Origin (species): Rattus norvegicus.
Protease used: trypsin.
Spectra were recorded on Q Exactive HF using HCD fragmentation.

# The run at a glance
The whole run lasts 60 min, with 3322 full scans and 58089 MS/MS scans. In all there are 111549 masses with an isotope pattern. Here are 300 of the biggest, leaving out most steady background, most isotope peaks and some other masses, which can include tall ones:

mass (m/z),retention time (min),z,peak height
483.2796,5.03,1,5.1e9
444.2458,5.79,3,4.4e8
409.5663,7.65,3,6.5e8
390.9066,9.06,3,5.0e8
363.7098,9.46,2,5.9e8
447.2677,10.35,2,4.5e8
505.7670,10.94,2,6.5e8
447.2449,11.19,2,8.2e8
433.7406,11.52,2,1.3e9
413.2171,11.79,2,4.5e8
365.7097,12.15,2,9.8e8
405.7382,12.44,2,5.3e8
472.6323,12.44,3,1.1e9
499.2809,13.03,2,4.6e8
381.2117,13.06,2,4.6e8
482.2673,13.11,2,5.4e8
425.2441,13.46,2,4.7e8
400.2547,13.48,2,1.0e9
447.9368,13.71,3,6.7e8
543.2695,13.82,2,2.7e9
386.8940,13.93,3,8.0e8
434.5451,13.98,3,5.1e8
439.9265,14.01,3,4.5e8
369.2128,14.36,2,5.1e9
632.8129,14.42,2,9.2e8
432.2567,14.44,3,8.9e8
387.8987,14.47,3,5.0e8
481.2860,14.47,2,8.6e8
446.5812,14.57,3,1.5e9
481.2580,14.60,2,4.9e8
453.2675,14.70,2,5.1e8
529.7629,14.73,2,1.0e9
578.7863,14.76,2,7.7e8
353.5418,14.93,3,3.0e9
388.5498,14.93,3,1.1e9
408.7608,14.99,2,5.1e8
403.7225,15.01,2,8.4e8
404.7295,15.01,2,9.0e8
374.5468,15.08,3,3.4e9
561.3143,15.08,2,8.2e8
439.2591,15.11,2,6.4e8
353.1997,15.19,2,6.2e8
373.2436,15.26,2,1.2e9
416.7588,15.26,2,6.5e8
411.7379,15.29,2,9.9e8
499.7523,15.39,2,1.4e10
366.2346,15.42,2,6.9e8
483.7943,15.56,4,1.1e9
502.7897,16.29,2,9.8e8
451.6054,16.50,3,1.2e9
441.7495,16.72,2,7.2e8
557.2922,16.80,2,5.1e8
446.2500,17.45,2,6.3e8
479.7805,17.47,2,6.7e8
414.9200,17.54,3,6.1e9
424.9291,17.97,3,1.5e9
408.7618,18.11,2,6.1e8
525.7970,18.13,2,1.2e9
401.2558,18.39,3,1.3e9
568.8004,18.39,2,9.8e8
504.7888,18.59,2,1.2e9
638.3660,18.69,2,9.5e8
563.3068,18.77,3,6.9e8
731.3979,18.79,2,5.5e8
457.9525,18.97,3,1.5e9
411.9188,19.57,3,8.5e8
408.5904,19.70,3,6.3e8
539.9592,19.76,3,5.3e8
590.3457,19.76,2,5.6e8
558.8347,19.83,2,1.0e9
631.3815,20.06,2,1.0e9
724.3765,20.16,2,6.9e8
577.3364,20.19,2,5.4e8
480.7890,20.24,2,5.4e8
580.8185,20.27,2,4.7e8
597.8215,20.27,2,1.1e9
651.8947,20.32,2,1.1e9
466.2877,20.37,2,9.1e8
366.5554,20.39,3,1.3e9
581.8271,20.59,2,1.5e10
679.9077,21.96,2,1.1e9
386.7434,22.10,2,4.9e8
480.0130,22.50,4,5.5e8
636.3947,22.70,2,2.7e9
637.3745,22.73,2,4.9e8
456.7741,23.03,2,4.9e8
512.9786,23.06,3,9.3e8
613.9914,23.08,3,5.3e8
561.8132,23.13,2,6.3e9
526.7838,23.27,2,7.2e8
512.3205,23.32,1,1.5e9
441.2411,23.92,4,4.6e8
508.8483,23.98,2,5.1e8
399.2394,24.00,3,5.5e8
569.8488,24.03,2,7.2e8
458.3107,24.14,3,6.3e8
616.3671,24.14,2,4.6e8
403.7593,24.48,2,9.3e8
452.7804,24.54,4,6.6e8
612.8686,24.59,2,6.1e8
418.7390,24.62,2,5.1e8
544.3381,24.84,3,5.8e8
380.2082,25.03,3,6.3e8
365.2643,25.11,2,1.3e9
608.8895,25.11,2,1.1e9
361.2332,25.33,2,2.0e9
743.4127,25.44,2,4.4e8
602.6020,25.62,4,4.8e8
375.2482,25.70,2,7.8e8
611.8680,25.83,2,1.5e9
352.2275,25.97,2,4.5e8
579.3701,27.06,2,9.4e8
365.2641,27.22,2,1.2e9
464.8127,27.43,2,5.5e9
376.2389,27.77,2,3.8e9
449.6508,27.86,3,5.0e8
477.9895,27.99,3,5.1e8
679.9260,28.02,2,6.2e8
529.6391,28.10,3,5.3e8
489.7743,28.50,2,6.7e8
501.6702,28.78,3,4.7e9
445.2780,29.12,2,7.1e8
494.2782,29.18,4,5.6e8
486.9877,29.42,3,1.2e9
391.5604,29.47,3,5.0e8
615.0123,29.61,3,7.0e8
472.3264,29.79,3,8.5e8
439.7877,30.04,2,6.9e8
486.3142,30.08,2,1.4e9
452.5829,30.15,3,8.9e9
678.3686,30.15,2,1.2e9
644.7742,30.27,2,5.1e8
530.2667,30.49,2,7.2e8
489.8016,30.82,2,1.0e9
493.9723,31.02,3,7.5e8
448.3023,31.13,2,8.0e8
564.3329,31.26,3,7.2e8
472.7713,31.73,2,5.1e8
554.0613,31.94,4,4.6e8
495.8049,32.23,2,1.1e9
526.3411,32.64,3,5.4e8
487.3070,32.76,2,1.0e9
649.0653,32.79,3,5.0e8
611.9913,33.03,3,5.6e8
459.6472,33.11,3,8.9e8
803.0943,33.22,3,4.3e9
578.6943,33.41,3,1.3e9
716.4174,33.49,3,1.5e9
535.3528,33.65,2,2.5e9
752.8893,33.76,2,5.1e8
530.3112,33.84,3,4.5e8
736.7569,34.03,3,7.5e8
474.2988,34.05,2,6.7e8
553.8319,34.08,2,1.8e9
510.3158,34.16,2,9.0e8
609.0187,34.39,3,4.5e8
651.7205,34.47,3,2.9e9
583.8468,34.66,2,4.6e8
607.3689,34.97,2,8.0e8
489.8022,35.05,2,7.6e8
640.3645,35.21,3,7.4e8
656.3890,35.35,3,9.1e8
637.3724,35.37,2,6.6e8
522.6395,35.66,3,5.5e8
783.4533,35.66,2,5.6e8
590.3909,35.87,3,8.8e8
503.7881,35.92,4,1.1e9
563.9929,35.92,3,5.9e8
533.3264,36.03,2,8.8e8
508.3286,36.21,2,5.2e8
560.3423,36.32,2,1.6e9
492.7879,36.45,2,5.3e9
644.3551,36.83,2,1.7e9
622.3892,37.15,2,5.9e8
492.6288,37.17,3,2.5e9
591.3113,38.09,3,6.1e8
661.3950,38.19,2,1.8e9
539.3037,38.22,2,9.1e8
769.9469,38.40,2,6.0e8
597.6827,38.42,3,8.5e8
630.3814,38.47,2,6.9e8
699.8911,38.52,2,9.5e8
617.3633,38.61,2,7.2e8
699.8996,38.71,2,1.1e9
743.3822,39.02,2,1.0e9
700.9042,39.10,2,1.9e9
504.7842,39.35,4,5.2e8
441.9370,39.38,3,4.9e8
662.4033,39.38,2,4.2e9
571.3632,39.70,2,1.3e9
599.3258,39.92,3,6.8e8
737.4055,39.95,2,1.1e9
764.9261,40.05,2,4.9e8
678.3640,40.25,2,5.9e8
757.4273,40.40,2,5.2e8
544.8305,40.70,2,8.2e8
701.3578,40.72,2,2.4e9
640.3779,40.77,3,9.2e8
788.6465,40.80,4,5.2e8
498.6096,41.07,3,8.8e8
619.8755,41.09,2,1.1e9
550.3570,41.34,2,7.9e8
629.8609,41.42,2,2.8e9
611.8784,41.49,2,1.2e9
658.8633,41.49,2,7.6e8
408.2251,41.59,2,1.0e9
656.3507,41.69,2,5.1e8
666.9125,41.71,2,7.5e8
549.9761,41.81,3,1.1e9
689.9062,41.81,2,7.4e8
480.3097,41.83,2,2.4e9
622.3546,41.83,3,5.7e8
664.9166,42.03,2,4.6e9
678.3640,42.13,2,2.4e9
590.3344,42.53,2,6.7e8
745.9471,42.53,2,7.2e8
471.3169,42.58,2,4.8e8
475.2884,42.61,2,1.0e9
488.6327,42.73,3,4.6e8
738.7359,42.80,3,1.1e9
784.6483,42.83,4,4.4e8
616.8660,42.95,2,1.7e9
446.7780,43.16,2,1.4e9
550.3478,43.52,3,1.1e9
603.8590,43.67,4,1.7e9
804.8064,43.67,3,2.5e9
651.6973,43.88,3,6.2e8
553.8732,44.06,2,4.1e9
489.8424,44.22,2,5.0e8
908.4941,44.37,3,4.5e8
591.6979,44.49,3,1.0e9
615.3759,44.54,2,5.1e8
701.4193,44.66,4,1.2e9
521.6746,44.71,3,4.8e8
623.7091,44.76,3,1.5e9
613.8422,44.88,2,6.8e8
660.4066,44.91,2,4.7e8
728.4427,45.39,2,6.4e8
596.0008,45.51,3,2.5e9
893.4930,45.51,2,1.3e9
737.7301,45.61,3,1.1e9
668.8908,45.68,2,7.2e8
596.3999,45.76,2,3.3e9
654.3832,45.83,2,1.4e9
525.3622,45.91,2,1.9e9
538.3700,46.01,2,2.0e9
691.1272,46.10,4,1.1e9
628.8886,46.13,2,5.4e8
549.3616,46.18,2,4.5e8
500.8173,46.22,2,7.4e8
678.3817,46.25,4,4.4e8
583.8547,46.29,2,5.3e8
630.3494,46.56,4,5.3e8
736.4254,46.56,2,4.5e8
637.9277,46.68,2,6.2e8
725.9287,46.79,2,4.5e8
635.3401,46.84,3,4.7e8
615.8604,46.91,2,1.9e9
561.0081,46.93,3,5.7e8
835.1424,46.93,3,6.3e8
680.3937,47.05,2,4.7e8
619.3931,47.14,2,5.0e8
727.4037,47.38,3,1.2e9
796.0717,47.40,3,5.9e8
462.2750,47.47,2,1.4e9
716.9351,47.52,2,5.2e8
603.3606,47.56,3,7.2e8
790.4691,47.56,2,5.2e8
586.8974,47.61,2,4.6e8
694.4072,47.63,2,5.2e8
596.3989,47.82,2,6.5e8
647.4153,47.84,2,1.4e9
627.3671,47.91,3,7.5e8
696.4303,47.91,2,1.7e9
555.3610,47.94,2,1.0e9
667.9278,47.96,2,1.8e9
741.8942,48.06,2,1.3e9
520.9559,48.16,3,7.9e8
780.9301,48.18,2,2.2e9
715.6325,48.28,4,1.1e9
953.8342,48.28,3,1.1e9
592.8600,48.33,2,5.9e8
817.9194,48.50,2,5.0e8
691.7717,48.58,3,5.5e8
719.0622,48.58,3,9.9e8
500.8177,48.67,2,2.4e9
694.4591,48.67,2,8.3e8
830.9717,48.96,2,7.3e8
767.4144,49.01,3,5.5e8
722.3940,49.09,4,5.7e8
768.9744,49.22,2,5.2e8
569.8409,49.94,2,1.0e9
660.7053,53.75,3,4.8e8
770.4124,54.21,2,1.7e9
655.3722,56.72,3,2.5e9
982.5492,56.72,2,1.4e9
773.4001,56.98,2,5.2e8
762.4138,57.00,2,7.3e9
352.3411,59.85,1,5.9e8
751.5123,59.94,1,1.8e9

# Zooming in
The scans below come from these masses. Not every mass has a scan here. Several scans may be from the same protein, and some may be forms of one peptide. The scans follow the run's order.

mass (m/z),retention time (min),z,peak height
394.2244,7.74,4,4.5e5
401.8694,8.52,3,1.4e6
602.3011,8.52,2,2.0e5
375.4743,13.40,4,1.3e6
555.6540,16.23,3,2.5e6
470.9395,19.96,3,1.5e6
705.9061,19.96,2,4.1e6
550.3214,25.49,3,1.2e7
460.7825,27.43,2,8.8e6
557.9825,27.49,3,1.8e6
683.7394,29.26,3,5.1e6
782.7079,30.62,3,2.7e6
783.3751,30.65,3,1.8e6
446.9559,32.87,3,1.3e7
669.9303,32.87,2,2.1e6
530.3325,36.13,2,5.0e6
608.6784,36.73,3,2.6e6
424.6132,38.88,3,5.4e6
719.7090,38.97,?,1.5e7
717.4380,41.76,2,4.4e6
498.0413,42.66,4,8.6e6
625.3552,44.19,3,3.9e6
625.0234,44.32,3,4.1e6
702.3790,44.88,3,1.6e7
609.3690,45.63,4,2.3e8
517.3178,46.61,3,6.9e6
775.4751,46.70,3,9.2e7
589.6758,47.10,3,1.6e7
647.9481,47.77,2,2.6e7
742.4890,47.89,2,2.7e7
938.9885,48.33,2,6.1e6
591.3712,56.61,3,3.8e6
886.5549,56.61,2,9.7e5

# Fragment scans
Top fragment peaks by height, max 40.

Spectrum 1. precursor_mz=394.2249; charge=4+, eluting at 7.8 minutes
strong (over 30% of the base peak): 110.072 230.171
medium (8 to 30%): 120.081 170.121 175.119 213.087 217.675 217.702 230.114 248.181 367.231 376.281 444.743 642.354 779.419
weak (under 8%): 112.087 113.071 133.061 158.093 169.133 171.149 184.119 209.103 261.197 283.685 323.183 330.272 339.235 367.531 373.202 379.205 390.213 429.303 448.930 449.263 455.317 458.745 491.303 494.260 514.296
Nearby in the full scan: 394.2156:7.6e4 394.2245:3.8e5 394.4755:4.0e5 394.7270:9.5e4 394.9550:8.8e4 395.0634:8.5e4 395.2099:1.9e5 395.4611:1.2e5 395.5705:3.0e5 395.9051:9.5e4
Fragment assignments:
m/z 110.072: Imm-H
m/z 120.081: Imm-F
m/z 133.061: y1
m/z 184.119: b1++
m/z 209.103: HA internal
m/z 213.087: y2-NH3
m/z 230.114: y2
m/z 230.171: tag ion
m/z 339.235: a1
m/z 367.231: b1
m/z 390.213: b4++
m/z 429.303: AK(tmt) internal
m/z 448.930: b7+++
m/z 449.263: b7+++ isotope
m/z 455.317: K(tmt)P internal
m/z 458.745: b5++
m/z 494.260: b6++
m/z 514.296: b2
m/z 642.354: b3
m/z 779.419: b4
Best hit: (tmt)-HFQHHAK(tmt)PN
Confidence: confident, 99%
Protein: Acyl-CoA (8-3)-desaturase (Fads1, Q920R3) (or a close relative)

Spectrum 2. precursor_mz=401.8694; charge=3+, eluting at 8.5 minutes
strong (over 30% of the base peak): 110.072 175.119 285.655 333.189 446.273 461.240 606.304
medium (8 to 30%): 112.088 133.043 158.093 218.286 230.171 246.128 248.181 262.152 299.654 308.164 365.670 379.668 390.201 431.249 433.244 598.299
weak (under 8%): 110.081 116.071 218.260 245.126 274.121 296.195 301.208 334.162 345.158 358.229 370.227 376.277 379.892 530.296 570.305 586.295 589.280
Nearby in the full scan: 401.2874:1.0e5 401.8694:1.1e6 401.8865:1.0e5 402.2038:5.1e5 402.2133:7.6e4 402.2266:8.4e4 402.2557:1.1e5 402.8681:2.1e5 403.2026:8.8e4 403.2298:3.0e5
Fragment assignments:
m/z 110.072: Imm-H
m/z 112.088: Imm-R-NH3
m/z 133.043: Imm-C(cam)
m/z 158.093: y1-NH3
m/z 175.119: y1
m/z 230.171: tag ion
m/z 245.126: y2-NH3
m/z 246.128: C(cam)L-CO internal
m/z 262.152: y2
m/z 274.121: C(cam)L internal
m/z 299.654: b3++
m/z 333.189: y3
m/z 345.158: C(cam)LA internal
m/z 379.668: b4++
m/z 390.201: b1
m/z 433.244: a2
m/z 446.273: y4
m/z 461.240: b2
m/z 570.305: a3
m/z 589.280: y5-NH3
m/z 598.299: b3
m/z 606.304: y5
Best hit: (tmt)-C(cam)AHC(cam)LASR
Confidence: confident, 99%
Protein: Double zinc ribbon and ankyrin repeat-containing protein 1 (Dzank1, D4A039)

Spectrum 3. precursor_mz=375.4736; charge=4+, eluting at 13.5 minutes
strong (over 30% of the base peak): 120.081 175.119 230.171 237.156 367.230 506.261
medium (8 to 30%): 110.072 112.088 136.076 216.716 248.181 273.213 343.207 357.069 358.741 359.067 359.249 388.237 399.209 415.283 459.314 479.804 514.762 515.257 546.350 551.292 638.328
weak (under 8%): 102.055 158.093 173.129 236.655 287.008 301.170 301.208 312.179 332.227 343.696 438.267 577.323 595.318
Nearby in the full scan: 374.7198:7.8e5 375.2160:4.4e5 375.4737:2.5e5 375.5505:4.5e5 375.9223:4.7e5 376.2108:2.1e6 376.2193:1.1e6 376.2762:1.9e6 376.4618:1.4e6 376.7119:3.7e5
Fragment assignments:
m/z 102.055: Imm-E
m/z 110.072: Imm-H
m/z 112.088: Imm-R-NH3
m/z 158.093: y1-NH3
m/z 175.119: y1
m/z 230.171: tag ion
m/z 312.179: y2
m/z 358.741: b2++
m/z 399.209: y3
m/z 415.283: b3++
m/z 479.804: b4++
Best hit: (tmt)-K(tmt)ELEAASHR
Confidence: confident, 99%
Protein: Double zinc ribbon and ankyrin repeat-containing protein 1 (Dzank1, D4A039)

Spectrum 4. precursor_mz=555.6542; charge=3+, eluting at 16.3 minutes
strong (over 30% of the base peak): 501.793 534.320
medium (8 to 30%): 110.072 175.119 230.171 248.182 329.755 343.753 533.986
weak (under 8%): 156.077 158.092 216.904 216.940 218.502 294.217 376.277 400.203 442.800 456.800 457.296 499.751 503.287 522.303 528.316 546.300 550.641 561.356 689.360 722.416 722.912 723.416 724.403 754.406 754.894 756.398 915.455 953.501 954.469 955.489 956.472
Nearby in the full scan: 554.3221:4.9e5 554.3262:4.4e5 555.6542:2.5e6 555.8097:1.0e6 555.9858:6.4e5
Fragment assignments:
m/z 158.092: y1-NH3
m/z 175.119: y1
m/z 230.171: tag ion
m/z 294.217: b1++
m/z 343.753: b2++
m/z 456.800: b4++
m/z 534.320: precursor-CH4SO+++
m/z 689.360: y7-CH4SO
m/z 915.455: y9-CH4SO
Best hit: (tmt)-K(tmt)VPEM(ox)SSVASR
Confidence: fairly confident, 90%
Protein: Inositol hexakisphosphate and diphosphoinositol-pentakisphosphate kinase (Ppip5k2, A0ABK0LQY2)

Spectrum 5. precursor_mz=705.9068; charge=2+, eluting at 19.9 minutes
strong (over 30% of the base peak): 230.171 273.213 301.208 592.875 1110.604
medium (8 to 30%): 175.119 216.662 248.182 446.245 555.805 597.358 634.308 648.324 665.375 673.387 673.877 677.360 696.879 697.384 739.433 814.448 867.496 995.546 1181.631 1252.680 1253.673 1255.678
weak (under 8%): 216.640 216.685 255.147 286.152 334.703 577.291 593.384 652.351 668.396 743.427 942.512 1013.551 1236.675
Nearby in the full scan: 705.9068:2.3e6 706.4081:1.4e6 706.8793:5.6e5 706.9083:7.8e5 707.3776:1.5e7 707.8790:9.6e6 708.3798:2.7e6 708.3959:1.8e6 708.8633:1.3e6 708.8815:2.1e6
Fragment assignments:
m/z 175.119: y1
m/z 230.171: tag ion
m/z 273.213: a1
m/z 286.152: y2-NH3
m/z 301.208: b1
m/z 555.805: y10++
m/z 597.358: b4
m/z 668.396: b5
m/z 739.433: b6
m/z 743.427: y6
m/z 814.448: y7
m/z 867.496: b7
m/z 942.512: y8
m/z 995.546: b8
m/z 1013.551: y9
m/z 1110.604: y10
Best hit: (tmt)-APAQAAQQLQR
Confidence: confident, 99%
Protein: Interleukin-1 receptor-associated kinase 1 (Irak1, A0A0G2JYX9)

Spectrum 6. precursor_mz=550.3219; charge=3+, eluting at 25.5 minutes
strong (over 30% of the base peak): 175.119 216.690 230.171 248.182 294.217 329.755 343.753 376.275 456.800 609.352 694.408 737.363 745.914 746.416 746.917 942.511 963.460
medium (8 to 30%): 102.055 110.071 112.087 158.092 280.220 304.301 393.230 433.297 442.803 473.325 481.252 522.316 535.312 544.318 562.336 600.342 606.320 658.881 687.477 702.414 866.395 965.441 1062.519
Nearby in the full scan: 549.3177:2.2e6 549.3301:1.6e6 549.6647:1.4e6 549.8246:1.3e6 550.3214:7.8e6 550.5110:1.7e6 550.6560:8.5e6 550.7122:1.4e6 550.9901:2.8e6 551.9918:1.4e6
Relative to scan 4, this peptide measures about 16.00 Da lighter. The peaks in common include scan 4's b1++, b2++, b4++ and y1.
Fragment assignments:
m/z 102.055: Imm-E
m/z 112.087: Imm-R-NH3
m/z 158.092: y1-NH3
m/z 175.119: y1
m/z 230.171: tag ion
m/z 294.217: b1++
m/z 343.753: b2++
m/z 456.800: b4++
m/z 522.316: b5++
m/z 544.318: precursor-H2O+++
m/z 600.342: b7-H2O++
m/z 606.320: y6
m/z 609.352: b7++
m/z 658.881: b8++
m/z 694.408: b9++
m/z 737.363: y7
m/z 866.395: y8
m/z 963.460: y9
m/z 1062.519: y10
Best hit: (tmt)-K(tmt)VPEMSSVASR
Confidence: confident, 99%
Protein: Inositol hexakisphosphate and diphosphoinositol-pentakisphosphate kinase (Ppip5k2, A0ABK0LQY2)

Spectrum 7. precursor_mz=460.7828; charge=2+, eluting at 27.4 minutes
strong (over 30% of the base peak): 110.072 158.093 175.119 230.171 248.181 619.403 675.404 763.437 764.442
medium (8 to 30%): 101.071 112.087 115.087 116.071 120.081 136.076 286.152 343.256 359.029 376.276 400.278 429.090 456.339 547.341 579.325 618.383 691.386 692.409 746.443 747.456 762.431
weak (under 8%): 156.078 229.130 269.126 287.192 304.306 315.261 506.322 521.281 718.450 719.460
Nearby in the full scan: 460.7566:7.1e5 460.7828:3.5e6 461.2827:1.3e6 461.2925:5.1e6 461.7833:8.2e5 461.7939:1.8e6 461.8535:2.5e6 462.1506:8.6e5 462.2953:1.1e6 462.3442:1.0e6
Fragment assignments:
m/z 112.087: Imm-R-NH3
m/z 120.081: Imm-F
m/z 158.093: y1-NH3
m/z 175.119: y1
m/z 229.130: y2-NH3
m/z 230.171: tag ion
m/z 286.152: y3-NH3
m/z 287.192: b1
m/z 400.278: b2
m/z 521.281: y5
m/z 547.341: b3
m/z 618.383: b4
m/z 675.404: b5
m/z 718.450: a6
m/z 746.443: b6
Best hit: (tmt)-GIFAGAR
Confidence: confident, 98%
Protein: E3 ubiquitin-protein ligase MIB1 (Mib1, D3ZUV2)

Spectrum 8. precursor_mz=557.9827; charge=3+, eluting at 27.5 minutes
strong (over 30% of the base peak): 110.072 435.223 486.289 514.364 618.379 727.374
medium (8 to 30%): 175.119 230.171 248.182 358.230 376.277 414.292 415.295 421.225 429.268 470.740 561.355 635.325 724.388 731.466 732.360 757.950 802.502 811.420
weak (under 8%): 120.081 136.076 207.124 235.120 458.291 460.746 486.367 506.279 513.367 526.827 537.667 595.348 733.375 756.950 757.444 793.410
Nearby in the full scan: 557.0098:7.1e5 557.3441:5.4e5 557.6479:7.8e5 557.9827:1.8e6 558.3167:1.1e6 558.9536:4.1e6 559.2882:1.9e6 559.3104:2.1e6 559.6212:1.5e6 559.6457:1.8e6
Fragment assignments:
m/z 110.072: Imm-H
m/z 120.081: Imm-F
m/z 230.171: tag ion
m/z 376.277: y1
m/z 435.223: b5++
m/z 470.740: b6++
m/z 506.279: b2
m/z 561.355: y4
m/z 618.379: y5
m/z 635.325: b3
m/z 731.466: y6
m/z 802.502: y7
Best hit: (tmt)-EFEPHAIGGGAK(tmt) with an M+1 precursor
Confidence: confident, 99%
Protein: Sec1 family domain containing 2 (Scfd2, Q5U2R9)

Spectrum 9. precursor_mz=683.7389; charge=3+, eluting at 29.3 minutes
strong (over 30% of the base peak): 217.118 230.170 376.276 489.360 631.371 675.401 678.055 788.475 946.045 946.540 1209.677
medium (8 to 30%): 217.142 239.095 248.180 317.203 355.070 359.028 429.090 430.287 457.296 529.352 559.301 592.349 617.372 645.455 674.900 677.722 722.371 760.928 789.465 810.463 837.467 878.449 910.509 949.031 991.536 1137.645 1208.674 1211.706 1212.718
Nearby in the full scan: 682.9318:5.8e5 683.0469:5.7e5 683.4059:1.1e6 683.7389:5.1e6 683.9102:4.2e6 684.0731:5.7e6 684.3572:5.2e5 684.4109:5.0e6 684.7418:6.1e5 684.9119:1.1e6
Fragment assignments:
m/z 230.170: tag ion
m/z 317.203: b1
m/z 376.276: y1
m/z 430.287: b2
m/z 529.352: b3
m/z 592.349: y3
m/z 631.371: b7++
m/z 678.055: precursor-NH3+++
m/z 760.928: y9++
m/z 788.475: y5
m/z 810.463: y10++
m/z 837.467: b11++
Best hit: (tmt)-SLVTNC(cam)K(tmt)PVTDK(tmt)
Confidence: confident, 99%
Protein: N-acetylglucosamine-1-phosphotransferase subunits alpha/beta (Gnptab, D3ZKE0)

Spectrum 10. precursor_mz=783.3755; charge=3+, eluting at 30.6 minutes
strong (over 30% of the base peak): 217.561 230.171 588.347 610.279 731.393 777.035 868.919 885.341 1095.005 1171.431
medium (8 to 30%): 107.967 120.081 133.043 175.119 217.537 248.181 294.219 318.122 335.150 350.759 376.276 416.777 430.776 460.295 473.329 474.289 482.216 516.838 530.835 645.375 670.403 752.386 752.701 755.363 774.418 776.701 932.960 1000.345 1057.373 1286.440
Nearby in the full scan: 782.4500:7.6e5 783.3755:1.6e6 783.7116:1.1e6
Fragment assignments:
m/z 120.081: Imm-F
m/z 133.043: Imm-C(cam)
m/z 175.119: y1
m/z 230.171: tag ion
m/z 294.219: b1++
m/z 318.122: y2-NH3
m/z 335.150: y2
m/z 350.759: b2++
m/z 430.776: b3++
m/z 474.289: b4++
m/z 482.216: y3
m/z 530.835: b5++
m/z 588.347: b6++
m/z 610.279: y4
m/z 645.375: b7++
m/z 731.393: b9++
m/z 776.701: precursor-H2O+++
m/z 777.035: precursor-NH3+++
m/z 868.919: b11++
m/z 885.341: y6
m/z 932.960: b12++
m/z 1000.345: y7
m/z 1057.373: y8
m/z 1171.431: y9
m/z 1286.440: y10
Best hit: (tmt)-K(tmt)LC(cam)SLDNGDC(cam)DQFC(cam)R with an M+2 precursor
Confidence: confident, 99%
Protein: Coagulation factor X (F10, Q63207)

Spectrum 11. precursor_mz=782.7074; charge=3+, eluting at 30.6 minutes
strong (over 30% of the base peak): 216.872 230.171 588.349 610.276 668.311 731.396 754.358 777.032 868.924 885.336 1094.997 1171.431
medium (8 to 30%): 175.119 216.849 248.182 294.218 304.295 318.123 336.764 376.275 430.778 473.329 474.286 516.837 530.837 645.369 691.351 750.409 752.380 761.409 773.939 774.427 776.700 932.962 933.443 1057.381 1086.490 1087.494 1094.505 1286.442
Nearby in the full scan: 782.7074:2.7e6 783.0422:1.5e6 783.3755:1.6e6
Fragment assignments:
m/z 175.119: y1
m/z 230.171: tag ion
m/z 294.218: b1++
m/z 318.123: y2-NH3
m/z 430.778: b3++
m/z 474.286: b4++
m/z 530.837: b5++
m/z 588.349: b6++
m/z 610.276: y4
m/z 645.369: b7++
m/z 731.396: b9++
m/z 776.700: precursor-H2O+++
m/z 777.032: precursor-NH3+++
m/z 868.924: b11++
m/z 885.336: y6
m/z 932.962: b12++
m/z 1057.381: y8
m/z 1086.490: b14++
m/z 1171.431: y9
m/z 1286.442: y10
Best hit: (tmt)-K(tmt)LC(cam)SLDNGDC(cam)DQFC(cam)R
Confidence: confident, 99%
Protein: Coagulation factor X (F10, Q63207)

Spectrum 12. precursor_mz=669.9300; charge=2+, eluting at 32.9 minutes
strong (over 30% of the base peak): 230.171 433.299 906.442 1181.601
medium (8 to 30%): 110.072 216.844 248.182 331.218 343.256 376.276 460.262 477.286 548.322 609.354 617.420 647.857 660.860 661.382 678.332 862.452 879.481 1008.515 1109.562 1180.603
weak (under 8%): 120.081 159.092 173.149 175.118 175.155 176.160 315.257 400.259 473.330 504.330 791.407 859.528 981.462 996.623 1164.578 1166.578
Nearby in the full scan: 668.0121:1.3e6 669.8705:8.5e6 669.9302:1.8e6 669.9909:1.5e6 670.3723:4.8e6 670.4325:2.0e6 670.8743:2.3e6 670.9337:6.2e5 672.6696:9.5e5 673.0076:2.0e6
Fragment assignments:
m/z 110.072: Imm-H
m/z 230.171: tag ion
m/z 315.257: a1
m/z 343.256: b1
m/z 376.276: y1
m/z 504.330: y2
m/z 609.354: b3
m/z 617.420: y3
m/z 859.528: y5
m/z 996.623: y6
Best hit: (tmt)-LHEILQK(tmt)
Confidence: fairly confident, 90%
Protein: Inositol hexakisphosphate and diphosphoinositol-pentakisphosphate kinase (Ppip5k2, A0ABK0LQY2)

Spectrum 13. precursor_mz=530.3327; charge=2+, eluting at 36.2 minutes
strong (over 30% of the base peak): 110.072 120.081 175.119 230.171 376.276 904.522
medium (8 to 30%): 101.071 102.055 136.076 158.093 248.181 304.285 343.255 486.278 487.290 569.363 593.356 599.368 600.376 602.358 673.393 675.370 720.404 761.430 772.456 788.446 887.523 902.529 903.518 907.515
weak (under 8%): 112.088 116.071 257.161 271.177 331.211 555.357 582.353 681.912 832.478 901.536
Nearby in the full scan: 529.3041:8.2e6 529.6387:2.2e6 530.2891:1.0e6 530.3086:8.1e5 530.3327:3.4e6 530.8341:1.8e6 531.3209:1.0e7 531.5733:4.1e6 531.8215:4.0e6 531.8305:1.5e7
Fragment assignments:
m/z 112.088: Imm-R-NH3
m/z 158.093: y1-NH3
m/z 175.119: y1
m/z 230.171: tag ion
m/z 271.177: y2-NH3
m/z 602.358: b3
m/z 673.393: b4
m/z 772.456: b5
Best hit: (tmt)-C(cam)VIAVIR
Confidence: fairly confident, 95%
Protein: Inositol hexakisphosphate and diphosphoinositol-pentakisphosphate kinase (Ppip5k2, A0ABK0LQY2)

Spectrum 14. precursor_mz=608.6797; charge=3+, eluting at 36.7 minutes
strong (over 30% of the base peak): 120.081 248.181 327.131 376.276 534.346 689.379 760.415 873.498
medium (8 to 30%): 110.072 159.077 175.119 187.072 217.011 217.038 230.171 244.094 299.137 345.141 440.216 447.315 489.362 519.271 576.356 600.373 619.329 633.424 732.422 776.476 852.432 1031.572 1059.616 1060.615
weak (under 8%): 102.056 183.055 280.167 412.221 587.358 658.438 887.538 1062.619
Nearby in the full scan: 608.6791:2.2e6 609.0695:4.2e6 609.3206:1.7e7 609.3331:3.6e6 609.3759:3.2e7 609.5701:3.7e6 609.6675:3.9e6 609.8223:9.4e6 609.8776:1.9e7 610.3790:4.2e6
Fragment assignments:
m/z 102.056: Imm-E
m/z 120.081: Imm-F
m/z 230.171: tag ion
m/z 280.167: y3-NH3++
m/z 376.276: y1
m/z 447.315: y2
m/z 576.356: y3
m/z 776.476: y5
m/z 852.432: b6
Best hit: (tmt)-SGFTTEPVTVEAK(tmt)
Confidence: leaning, 70%
Protein: Igh-6 protein (Igh-6, Q569B3), if the peptide is right

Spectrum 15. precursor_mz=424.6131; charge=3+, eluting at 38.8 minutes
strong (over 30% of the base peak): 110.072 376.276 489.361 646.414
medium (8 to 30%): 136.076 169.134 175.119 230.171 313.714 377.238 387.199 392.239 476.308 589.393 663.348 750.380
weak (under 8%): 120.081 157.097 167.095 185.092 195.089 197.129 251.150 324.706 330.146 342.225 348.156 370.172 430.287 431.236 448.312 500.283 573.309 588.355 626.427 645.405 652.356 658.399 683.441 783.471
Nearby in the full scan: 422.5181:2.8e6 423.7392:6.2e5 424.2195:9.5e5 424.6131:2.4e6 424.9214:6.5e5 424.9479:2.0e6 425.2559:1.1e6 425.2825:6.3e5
Fragment assignments:
m/z 110.072: Imm-H
m/z 120.081: Imm-F
m/z 167.095: GH-CO internal
m/z 195.089: GH internal
m/z 230.171: tag ion
m/z 251.150: HL internal
m/z 313.714: y3++
m/z 342.225: y4++
m/z 376.276: y1
m/z 377.238: b1
m/z 392.239: b5++
m/z 448.312: a2
m/z 476.308: b2
m/z 489.361: y2
m/z 589.393: b3
m/z 646.414: b4
m/z 683.441: y4
m/z 783.471: b5
Best hit: (tmt)-FVIGHLK(tmt)
Confidence: confident, 98%
Protein: Acyl-CoA (8-3)-desaturase (Fads1, Q920R3) (or a close relative)

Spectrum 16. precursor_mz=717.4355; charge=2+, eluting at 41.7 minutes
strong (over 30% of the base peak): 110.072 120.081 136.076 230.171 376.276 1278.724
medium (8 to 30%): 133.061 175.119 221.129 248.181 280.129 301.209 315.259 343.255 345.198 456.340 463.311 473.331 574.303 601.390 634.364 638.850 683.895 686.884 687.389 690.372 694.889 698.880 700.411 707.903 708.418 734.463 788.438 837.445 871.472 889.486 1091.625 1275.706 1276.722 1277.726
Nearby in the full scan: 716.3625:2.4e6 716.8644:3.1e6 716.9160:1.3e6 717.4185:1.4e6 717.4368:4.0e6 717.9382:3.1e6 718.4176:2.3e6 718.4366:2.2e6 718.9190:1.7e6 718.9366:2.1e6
Fragment assignments:
m/z 230.171: tag ion
m/z 315.259: a1
m/z 343.255: b1
m/z 376.276: y1
m/z 456.340: b2
m/z 463.311: y2
m/z 700.411: b4
m/z 734.463: y5
m/z 1091.625: y8
Best hit: (tmt)-LLEDSALSK(tmt)
Confidence: confident, 99%
Protein: SWI/SNF related, matrix associated, actin dependent regulator of chromatin, subfamily d, member 1 (Smarcd1, D3ZBS9)

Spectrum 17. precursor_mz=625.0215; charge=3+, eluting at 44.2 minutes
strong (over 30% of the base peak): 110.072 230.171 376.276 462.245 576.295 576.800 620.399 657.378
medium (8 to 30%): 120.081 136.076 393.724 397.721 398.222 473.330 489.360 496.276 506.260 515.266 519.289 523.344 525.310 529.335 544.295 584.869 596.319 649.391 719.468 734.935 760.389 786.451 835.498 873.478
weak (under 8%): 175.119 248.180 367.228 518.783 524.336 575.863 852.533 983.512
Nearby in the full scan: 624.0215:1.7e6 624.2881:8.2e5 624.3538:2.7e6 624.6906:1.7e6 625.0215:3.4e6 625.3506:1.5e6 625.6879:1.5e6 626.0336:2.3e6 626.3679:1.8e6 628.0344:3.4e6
Fragment assignments:
m/z 110.072: Imm-H
m/z 230.171: tag ion
m/z 376.276: y1
m/z 489.360: y2
m/z 649.391: y3
m/z 760.389: b4
m/z 786.451: y4
m/z 873.478: b5
Best hit: (tmt)-QLEC(cam)LLTHC(cam)IK(tmt)
Confidence: confident, 99%
Protein: N-acetylglucosamine-1-phosphotransferase subunits alpha/beta (Gnptab, D3ZKE0)
Probable co-eluting peptide: (tmt)-ENALHELDVPFK(tmt) (3+, m/z 624.02): y2 523.344, b3 544.295, y3 620.399, b4 657.378, y4 719.468

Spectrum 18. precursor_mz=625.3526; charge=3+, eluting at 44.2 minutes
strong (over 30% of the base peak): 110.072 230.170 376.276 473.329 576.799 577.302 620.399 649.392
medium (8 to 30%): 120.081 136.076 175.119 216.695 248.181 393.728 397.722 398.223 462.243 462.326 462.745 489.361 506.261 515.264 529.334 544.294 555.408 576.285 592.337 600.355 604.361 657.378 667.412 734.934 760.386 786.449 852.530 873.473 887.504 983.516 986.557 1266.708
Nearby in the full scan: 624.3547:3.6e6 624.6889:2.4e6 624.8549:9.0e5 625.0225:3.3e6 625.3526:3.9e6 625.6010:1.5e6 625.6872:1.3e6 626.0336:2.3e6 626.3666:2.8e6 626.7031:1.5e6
Fragment assignments:
m/z 110.072: Imm-H
m/z 230.170: tag ion
m/z 376.276: y1
m/z 393.728: y4++
m/z 489.361: y2
m/z 600.355: b3
m/z 649.392: y3
m/z 760.386: b4
m/z 786.449: y4
m/z 873.473: b5
m/z 887.504: y5
m/z 986.557: b6
Best hit: (tmt)-QLEC(cam)LLTHC(cam)IK(tmt) with an M+1 precursor
Confidence: confident, 99%
Protein: N-acetylglucosamine-1-phosphotransferase subunits alpha/beta (Gnptab, D3ZKE0)

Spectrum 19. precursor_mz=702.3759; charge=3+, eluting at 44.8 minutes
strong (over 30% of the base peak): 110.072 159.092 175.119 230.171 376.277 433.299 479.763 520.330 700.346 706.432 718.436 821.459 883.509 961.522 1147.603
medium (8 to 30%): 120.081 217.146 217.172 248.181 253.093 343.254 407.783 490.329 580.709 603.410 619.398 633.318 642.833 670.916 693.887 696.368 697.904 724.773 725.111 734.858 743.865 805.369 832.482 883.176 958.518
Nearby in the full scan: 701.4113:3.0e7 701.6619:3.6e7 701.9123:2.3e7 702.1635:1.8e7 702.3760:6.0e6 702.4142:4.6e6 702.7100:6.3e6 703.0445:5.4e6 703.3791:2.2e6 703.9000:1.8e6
Fragment assignments:
m/z 110.072: Imm-H
m/z 120.081: Imm-F
m/z 159.092: Imm-W
m/z 230.171: tag ion
m/z 253.093: HD internal
m/z 343.254: b1
m/z 376.277: y1
m/z 433.299: y2
m/z 479.763: y7++
m/z 490.329: b2
m/z 520.330: y3
m/z 603.410: b3
m/z 619.398: y4
m/z 642.833: b8++
m/z 696.368: precursor-H2O+++
m/z 700.346: b9++
m/z 706.432: y5
m/z 718.436: b4
m/z 734.858: b10-H2O++
m/z 743.865: b10++
m/z 821.459: y6
m/z 832.482: b5
m/z 958.518: y7
m/z 961.522: b6
m/z 1147.603: b7
Best hit: (tmt)-IFIN(deam)NEWHDSVSGK(tmt)
Confidence: confident, 98%
Protein: Aldehyde dehydrogenase 1A1 (Aldh1a1, P51647)

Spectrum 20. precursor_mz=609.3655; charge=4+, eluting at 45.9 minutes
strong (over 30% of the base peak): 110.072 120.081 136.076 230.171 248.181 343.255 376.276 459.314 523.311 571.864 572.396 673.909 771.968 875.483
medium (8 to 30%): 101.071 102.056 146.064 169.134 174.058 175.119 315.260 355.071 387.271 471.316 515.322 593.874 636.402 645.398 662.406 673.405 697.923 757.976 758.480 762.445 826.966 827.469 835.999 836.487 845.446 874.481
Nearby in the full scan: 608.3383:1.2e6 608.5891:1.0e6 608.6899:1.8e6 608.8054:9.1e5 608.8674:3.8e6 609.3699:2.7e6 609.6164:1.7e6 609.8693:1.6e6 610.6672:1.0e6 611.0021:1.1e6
Fragment assignments:
m/z 101.071: Imm-Q
m/z 102.056: Imm-E
m/z 120.081: Imm-F
m/z 230.171: tag ion
m/z 315.260: a1
m/z 343.255: b1
m/z 376.276: y1
m/z 459.314: y2-CH4SO
m/z 515.322: b5++
m/z 523.311: y2
m/z 571.864: b6++
m/z 572.396: y3-CH4SO
m/z 636.402: y3
m/z 645.398: b7++
m/z 673.909: b8++
m/z 771.968: b10++
m/z 835.999: b11++
m/z 875.483: y5-NH3
Best hit: (tmt)-IAK(tmt)EEIFGPVQQIM(ox)K(tmt)
Confidence: confident, 99%
Protein: Aldehyde dehydrogenase 1A1 (Aldh1a1, P51647) (or a close relative)

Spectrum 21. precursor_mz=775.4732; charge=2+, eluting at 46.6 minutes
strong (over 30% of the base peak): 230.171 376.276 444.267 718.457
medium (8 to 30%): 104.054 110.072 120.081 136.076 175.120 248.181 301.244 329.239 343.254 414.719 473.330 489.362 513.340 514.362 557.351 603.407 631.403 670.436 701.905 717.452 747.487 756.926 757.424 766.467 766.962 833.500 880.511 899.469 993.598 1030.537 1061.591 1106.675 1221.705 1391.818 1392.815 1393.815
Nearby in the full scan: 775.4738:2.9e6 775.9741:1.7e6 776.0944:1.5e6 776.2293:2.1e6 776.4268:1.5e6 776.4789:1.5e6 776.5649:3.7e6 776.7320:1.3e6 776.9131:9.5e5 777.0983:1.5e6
Fragment assignments:
m/z 136.076: Imm-Y
m/z 230.171: tag ion
m/z 301.244: a1
m/z 329.239: b1
m/z 376.276: y1
m/z 444.267: b2
m/z 489.362: y2
m/z 557.351: b3
m/z 603.407: y3
m/z 670.436: b4
m/z 717.452: y4
m/z 766.467: precursor-H2O++
m/z 766.962: precursor-NH3++
m/z 833.500: b5
m/z 880.511: y5
m/z 993.598: y6
m/z 1061.591: b7
m/z 1106.675: y7
m/z 1221.705: y8
Best hit: (tmt)-VDILYNNIK(tmt)
Confidence: confident, 99%
Protein: FACT complex subunit (Supt16h, D4A4J0)

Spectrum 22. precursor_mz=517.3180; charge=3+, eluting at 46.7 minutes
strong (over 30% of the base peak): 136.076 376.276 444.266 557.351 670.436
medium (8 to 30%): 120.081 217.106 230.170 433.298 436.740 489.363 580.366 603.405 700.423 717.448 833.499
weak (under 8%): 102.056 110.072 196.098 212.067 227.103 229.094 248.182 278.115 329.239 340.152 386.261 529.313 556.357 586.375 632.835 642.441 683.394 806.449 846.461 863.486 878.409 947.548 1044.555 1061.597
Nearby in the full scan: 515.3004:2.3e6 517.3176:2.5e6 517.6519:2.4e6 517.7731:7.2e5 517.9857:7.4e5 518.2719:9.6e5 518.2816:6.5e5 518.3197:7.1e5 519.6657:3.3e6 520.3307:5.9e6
The same neutral mass as scan 21, in a different charge state and at about the same time. The peaks in common include scan 21's b3, b4, b5, b7, y1, y2, y3 and y4.
Fragment assignments:
m/z 136.076: Imm-Y
m/z 229.094: NN internal
m/z 230.170: tag ion
m/z 278.115: YN internal
m/z 329.239: b1
m/z 376.276: y1
m/z 444.266: b2
m/z 489.363: y2
m/z 557.351: b3
m/z 586.375: y3-NH3
m/z 603.405: y3
m/z 642.441: a4
m/z 670.436: b4
m/z 700.423: y4-NH3
m/z 717.448: y4
m/z 833.499: b5
m/z 863.486: y5-NH3
m/z 947.548: b6
m/z 1044.555: b7-NH3
m/z 1061.597: b7
Best hit: (tmt)-VDILYNNIK(tmt)
Confidence: confident, 99%
Protein: FACT complex subunit (Supt16h, D4A4J0)

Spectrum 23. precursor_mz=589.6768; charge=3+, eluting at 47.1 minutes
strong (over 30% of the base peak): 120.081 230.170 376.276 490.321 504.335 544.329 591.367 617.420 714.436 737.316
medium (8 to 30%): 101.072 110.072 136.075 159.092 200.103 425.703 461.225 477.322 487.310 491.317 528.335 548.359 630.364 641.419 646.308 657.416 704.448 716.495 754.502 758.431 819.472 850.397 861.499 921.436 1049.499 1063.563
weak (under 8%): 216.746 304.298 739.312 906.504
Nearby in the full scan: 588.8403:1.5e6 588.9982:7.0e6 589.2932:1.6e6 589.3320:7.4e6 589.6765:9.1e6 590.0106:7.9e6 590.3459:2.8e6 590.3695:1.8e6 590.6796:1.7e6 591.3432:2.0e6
Fragment assignments:
m/z 120.081: Imm-F
m/z 230.170: tag ion
m/z 376.276: y1
m/z 490.321: y2
m/z 544.329: b3
m/z 591.367: y3
m/z 657.416: b4
m/z 704.448: y4
m/z 714.436: b5
m/z 819.472: y5
m/z 861.499: b6
m/z 906.504: y6
m/z 1063.563: b8
Best hit: (tmt)-SINLGFSDLTNK(tmt)
Confidence: confident, 99%
Protein: FACT complex subunit (Supt16h, D4A4J0)

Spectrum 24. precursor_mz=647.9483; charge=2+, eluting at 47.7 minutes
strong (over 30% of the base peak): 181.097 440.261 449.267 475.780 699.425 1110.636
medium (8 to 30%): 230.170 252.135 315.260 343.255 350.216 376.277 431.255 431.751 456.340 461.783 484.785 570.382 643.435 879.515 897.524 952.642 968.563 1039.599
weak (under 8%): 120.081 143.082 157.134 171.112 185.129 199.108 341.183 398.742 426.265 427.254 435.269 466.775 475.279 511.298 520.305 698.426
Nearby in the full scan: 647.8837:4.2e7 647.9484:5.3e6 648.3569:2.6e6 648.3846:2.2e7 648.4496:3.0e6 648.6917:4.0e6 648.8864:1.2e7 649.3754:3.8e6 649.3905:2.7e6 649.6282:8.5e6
Fragment assignments:
m/z 230.170: tag ion
m/z 315.260: a1
m/z 343.255: b1
m/z 376.277: y1
m/z 643.435: y4
m/z 952.642: y7
Best hit: (tmt)-IPVIGPLK(tmt)
Confidence: fairly confident, 90%
Protein: Lysosomal phospholipase A and acyltransferase (Pla2g15, Q675A5)

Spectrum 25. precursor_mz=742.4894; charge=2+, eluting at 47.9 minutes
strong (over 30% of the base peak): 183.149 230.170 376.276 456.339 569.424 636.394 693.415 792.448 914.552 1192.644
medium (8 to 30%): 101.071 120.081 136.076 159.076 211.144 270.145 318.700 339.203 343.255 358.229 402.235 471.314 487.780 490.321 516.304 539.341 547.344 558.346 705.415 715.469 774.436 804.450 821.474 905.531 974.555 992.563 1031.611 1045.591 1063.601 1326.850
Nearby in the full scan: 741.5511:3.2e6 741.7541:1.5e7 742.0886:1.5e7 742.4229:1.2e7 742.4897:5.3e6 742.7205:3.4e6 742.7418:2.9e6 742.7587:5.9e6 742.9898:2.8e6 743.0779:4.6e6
Fragment assignments: -
Best hit: no peptide assigned
Seems to contain ions of: (tmt)-QLSFSLSAEPIQGPYK(tmt) (3+, m/z 741.75): y1 376.276, b2 471.314, y2 539.341, b3 558.346, y3 636.394, y4 693.415, b4 705.415, b5 792.448, y5 821.474, b6 905.531, b7 992.563, y7 1031.611, b8 1063.601, b9 1192.644

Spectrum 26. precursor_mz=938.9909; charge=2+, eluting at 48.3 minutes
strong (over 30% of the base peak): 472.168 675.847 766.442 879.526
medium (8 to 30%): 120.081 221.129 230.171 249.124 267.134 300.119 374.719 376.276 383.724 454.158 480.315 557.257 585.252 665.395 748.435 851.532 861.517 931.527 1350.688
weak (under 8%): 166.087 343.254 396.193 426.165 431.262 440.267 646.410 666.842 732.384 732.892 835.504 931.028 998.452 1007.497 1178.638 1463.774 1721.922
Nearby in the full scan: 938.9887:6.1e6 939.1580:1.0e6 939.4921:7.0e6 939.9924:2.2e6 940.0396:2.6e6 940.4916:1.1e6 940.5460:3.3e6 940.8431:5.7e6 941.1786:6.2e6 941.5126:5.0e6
Fragment assignments:
m/z 120.081: Imm-F
m/z 166.087: y1
m/z 230.171: tag ion
m/z 249.124: y2-H2O
m/z 267.134: y2
m/z 300.119: PSD internal
m/z 343.254: b1
m/z 396.193: y3-H2O
m/z 472.168: PSDGD internal
m/z 480.315: b2
m/z 585.252: PSDGDI internal
m/z 665.395: b4
m/z 666.842: b11-H2O++
m/z 675.847: b11++
m/z 732.384: b12++
m/z 732.892: b12++ isotope
m/z 748.435: b5-H2O
m/z 766.442: b5
m/z 851.532: a6
m/z 861.517: b6-H2O
m/z 879.526: b6
m/z 998.452: y9
m/z 1178.638: b9
m/z 1350.688: b11
m/z 1463.774: b12
Best hit: (tmt)-IHGQTIPSDGDIFTF
Confidence: confident, 99%
Protein: Aldehyde dehydrogenase 1A1 (Aldh1a1, P51647)

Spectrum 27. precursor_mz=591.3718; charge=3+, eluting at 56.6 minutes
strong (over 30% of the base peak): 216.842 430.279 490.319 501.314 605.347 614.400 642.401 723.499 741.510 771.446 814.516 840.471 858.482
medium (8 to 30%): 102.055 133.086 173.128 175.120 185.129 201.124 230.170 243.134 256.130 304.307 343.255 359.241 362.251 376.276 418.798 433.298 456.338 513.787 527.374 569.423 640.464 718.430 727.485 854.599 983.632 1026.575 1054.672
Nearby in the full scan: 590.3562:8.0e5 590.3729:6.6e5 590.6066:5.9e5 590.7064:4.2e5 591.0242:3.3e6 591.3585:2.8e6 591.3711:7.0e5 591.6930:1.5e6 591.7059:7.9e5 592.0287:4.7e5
Fragment assignments:
m/z 102.055: Imm-E
m/z 185.129: LA internal
m/z 230.170: tag ion
m/z 243.134: IE internal
m/z 343.255: b1
m/z 376.276: y1
m/z 433.298: y2
m/z 456.338: b2
m/z 490.319: y3
m/z 569.423: b3
m/z 605.347: y4
m/z 640.464: b4
m/z 718.430: y5
m/z 723.499: b5-H2O
m/z 741.510: b5
m/z 854.599: b6
m/z 983.632: b7
m/z 1054.672: b8
Best hit: (tmt)-LLLATIEAIN(deam)GGK(tmt)
Confidence: confident, 99%
Protein: Aldehyde dehydrogenase 1A1 (Aldh1a1, P51647)

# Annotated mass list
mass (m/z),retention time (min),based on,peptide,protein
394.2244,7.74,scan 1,(tmt)-HFQHHAK(tmt)PN,Fads1 (or a close relative)
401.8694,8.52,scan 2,(tmt)-C(cam)AHC(cam)LASR,Dzank1
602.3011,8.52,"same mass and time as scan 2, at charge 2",(tmt)-C(cam)AHC(cam)LASR,Dzank1
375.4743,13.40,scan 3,(tmt)-K(tmt)ELEAASHR,Dzank1
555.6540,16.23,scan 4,(tmt)-K(tmt)VPEM(ox)SSVASR,Ppip5k2
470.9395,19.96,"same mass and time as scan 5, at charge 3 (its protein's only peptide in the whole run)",(tmt)-APAQAAQQLQR,Irak1 (rests on one peptide)
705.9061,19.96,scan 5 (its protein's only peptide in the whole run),(tmt)-APAQAAQQLQR,Irak1 (rests on one peptide)
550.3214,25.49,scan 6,(tmt)-K(tmt)VPEMSSVASR,Ppip5k2
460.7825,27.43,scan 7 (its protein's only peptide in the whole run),(tmt)-GIFAGAR,Mib1 (rests on one peptide)
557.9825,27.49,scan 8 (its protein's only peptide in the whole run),(tmt)-EFEPHAIGGGAK(tmt) with an M+1 precursor,Scfd2 (rests on one peptide)
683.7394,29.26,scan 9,(tmt)-SLVTNC(cam)K(tmt)PVTDK(tmt),Gnptab
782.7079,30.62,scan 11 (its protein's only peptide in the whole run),(tmt)-K(tmt)LC(cam)SLDNGDC(cam)DQFC(cam)R,F10 (rests on one peptide)
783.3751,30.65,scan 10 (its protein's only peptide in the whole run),(tmt)-K(tmt)LC(cam)SLDNGDC(cam)DQFC(cam)R with an M+2 precursor,F10 (rests on one peptide)
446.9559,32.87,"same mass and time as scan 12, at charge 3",(tmt)-LHEILQK(tmt),Ppip5k2
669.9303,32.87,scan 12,(tmt)-LHEILQK(tmt),Ppip5k2
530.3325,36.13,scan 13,(tmt)-C(cam)VIAVIR,Ppip5k2
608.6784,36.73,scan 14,(tmt)-SGFTTEPVTVEAK(tmt) (uncertain),"Igh-6, if the peptide is right"
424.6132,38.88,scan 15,(tmt)-FVIGHLK(tmt),Fads1 (or a close relative)
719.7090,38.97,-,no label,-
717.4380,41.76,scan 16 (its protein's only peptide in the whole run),(tmt)-LLEDSALSK(tmt),Smarcd1 (rests on one peptide)
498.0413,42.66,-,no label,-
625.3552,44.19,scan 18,(tmt)-QLEC(cam)LLTHC(cam)IK(tmt) with an M+1 precursor,Gnptab
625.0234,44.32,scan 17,(tmt)-QLEC(cam)LLTHC(cam)IK(tmt),Gnptab
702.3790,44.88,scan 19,(tmt)-IFIN(deam)NEWHDSVSGK(tmt),Aldh1a1
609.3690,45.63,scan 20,(tmt)-IAK(tmt)EEIFGPVQQIM(ox)K(tmt),Aldh1a1 (or a close relative)
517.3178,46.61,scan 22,(tmt)-VDILYNNIK(tmt),Supt16h
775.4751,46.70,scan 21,(tmt)-VDILYNNIK(tmt),Supt16h
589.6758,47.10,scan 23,(tmt)-SINLGFSDLTNK(tmt),Supt16h
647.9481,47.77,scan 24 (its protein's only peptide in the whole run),(tmt)-IPVIGPLK(tmt),Pla2g15 (rests on one peptide)
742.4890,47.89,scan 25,no label,-
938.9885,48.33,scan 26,(tmt)-IHGQTIPSDGDIFTF,Aldh1a1
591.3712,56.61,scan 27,(tmt)-LLLATIEAIN(deam)GGK(tmt),Aldh1a1
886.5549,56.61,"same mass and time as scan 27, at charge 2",(tmt)-LLLATIEAIN(deam)GGK(tmt),Aldh1a1

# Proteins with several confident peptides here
- Scans 1 and 15: 2 peptides of Acyl-CoA (8-3)-desaturase (Fads1, Q920R3). These scans cover residues 202-208 and 219-227 of its 447 residues. Each could also come from a close relative.
- Scans 2 and 3: 2 peptides of Double zinc ribbon and ankyrin repeat-containing protein 1 (Dzank1, D4A039). These scans cover residues 230-237 and 475-483 of its 757 residues.
- Scans 4, 6, 12 and 13: 3 peptides of Inositol hexakisphosphate and diphosphoinositol-pentakisphosphate kinase (Ppip5k2, A0ABK0LQY2). These scans cover residues 382-388, 623-629 and 1159-1169 of its 1242 residues.
- Scans 9, 17 and 18: 2 peptides of N-acetylglucosamine-1-phosphotransferase subunits alpha/beta (Gnptab, D3ZKE0). These scans cover residues 125-135 and 1061-1072 of its 1228 residues.
- Scans 19, 20, 26 and 27: 4 peptides of Aldehyde dehydrogenase 1A1 (Aldh1a1, P51647). These scans cover residues 23-36, 101-113, 140-154 and 396-410 of its 501 residues. 1 of the peptides could also come from a close relative.
- Scans 21, 22 and 23: 2 peptides of FACT complex subunit (Supt16h, D4A4J0). These scans cover residues 378-389 and 697-705 of its 1047 residues.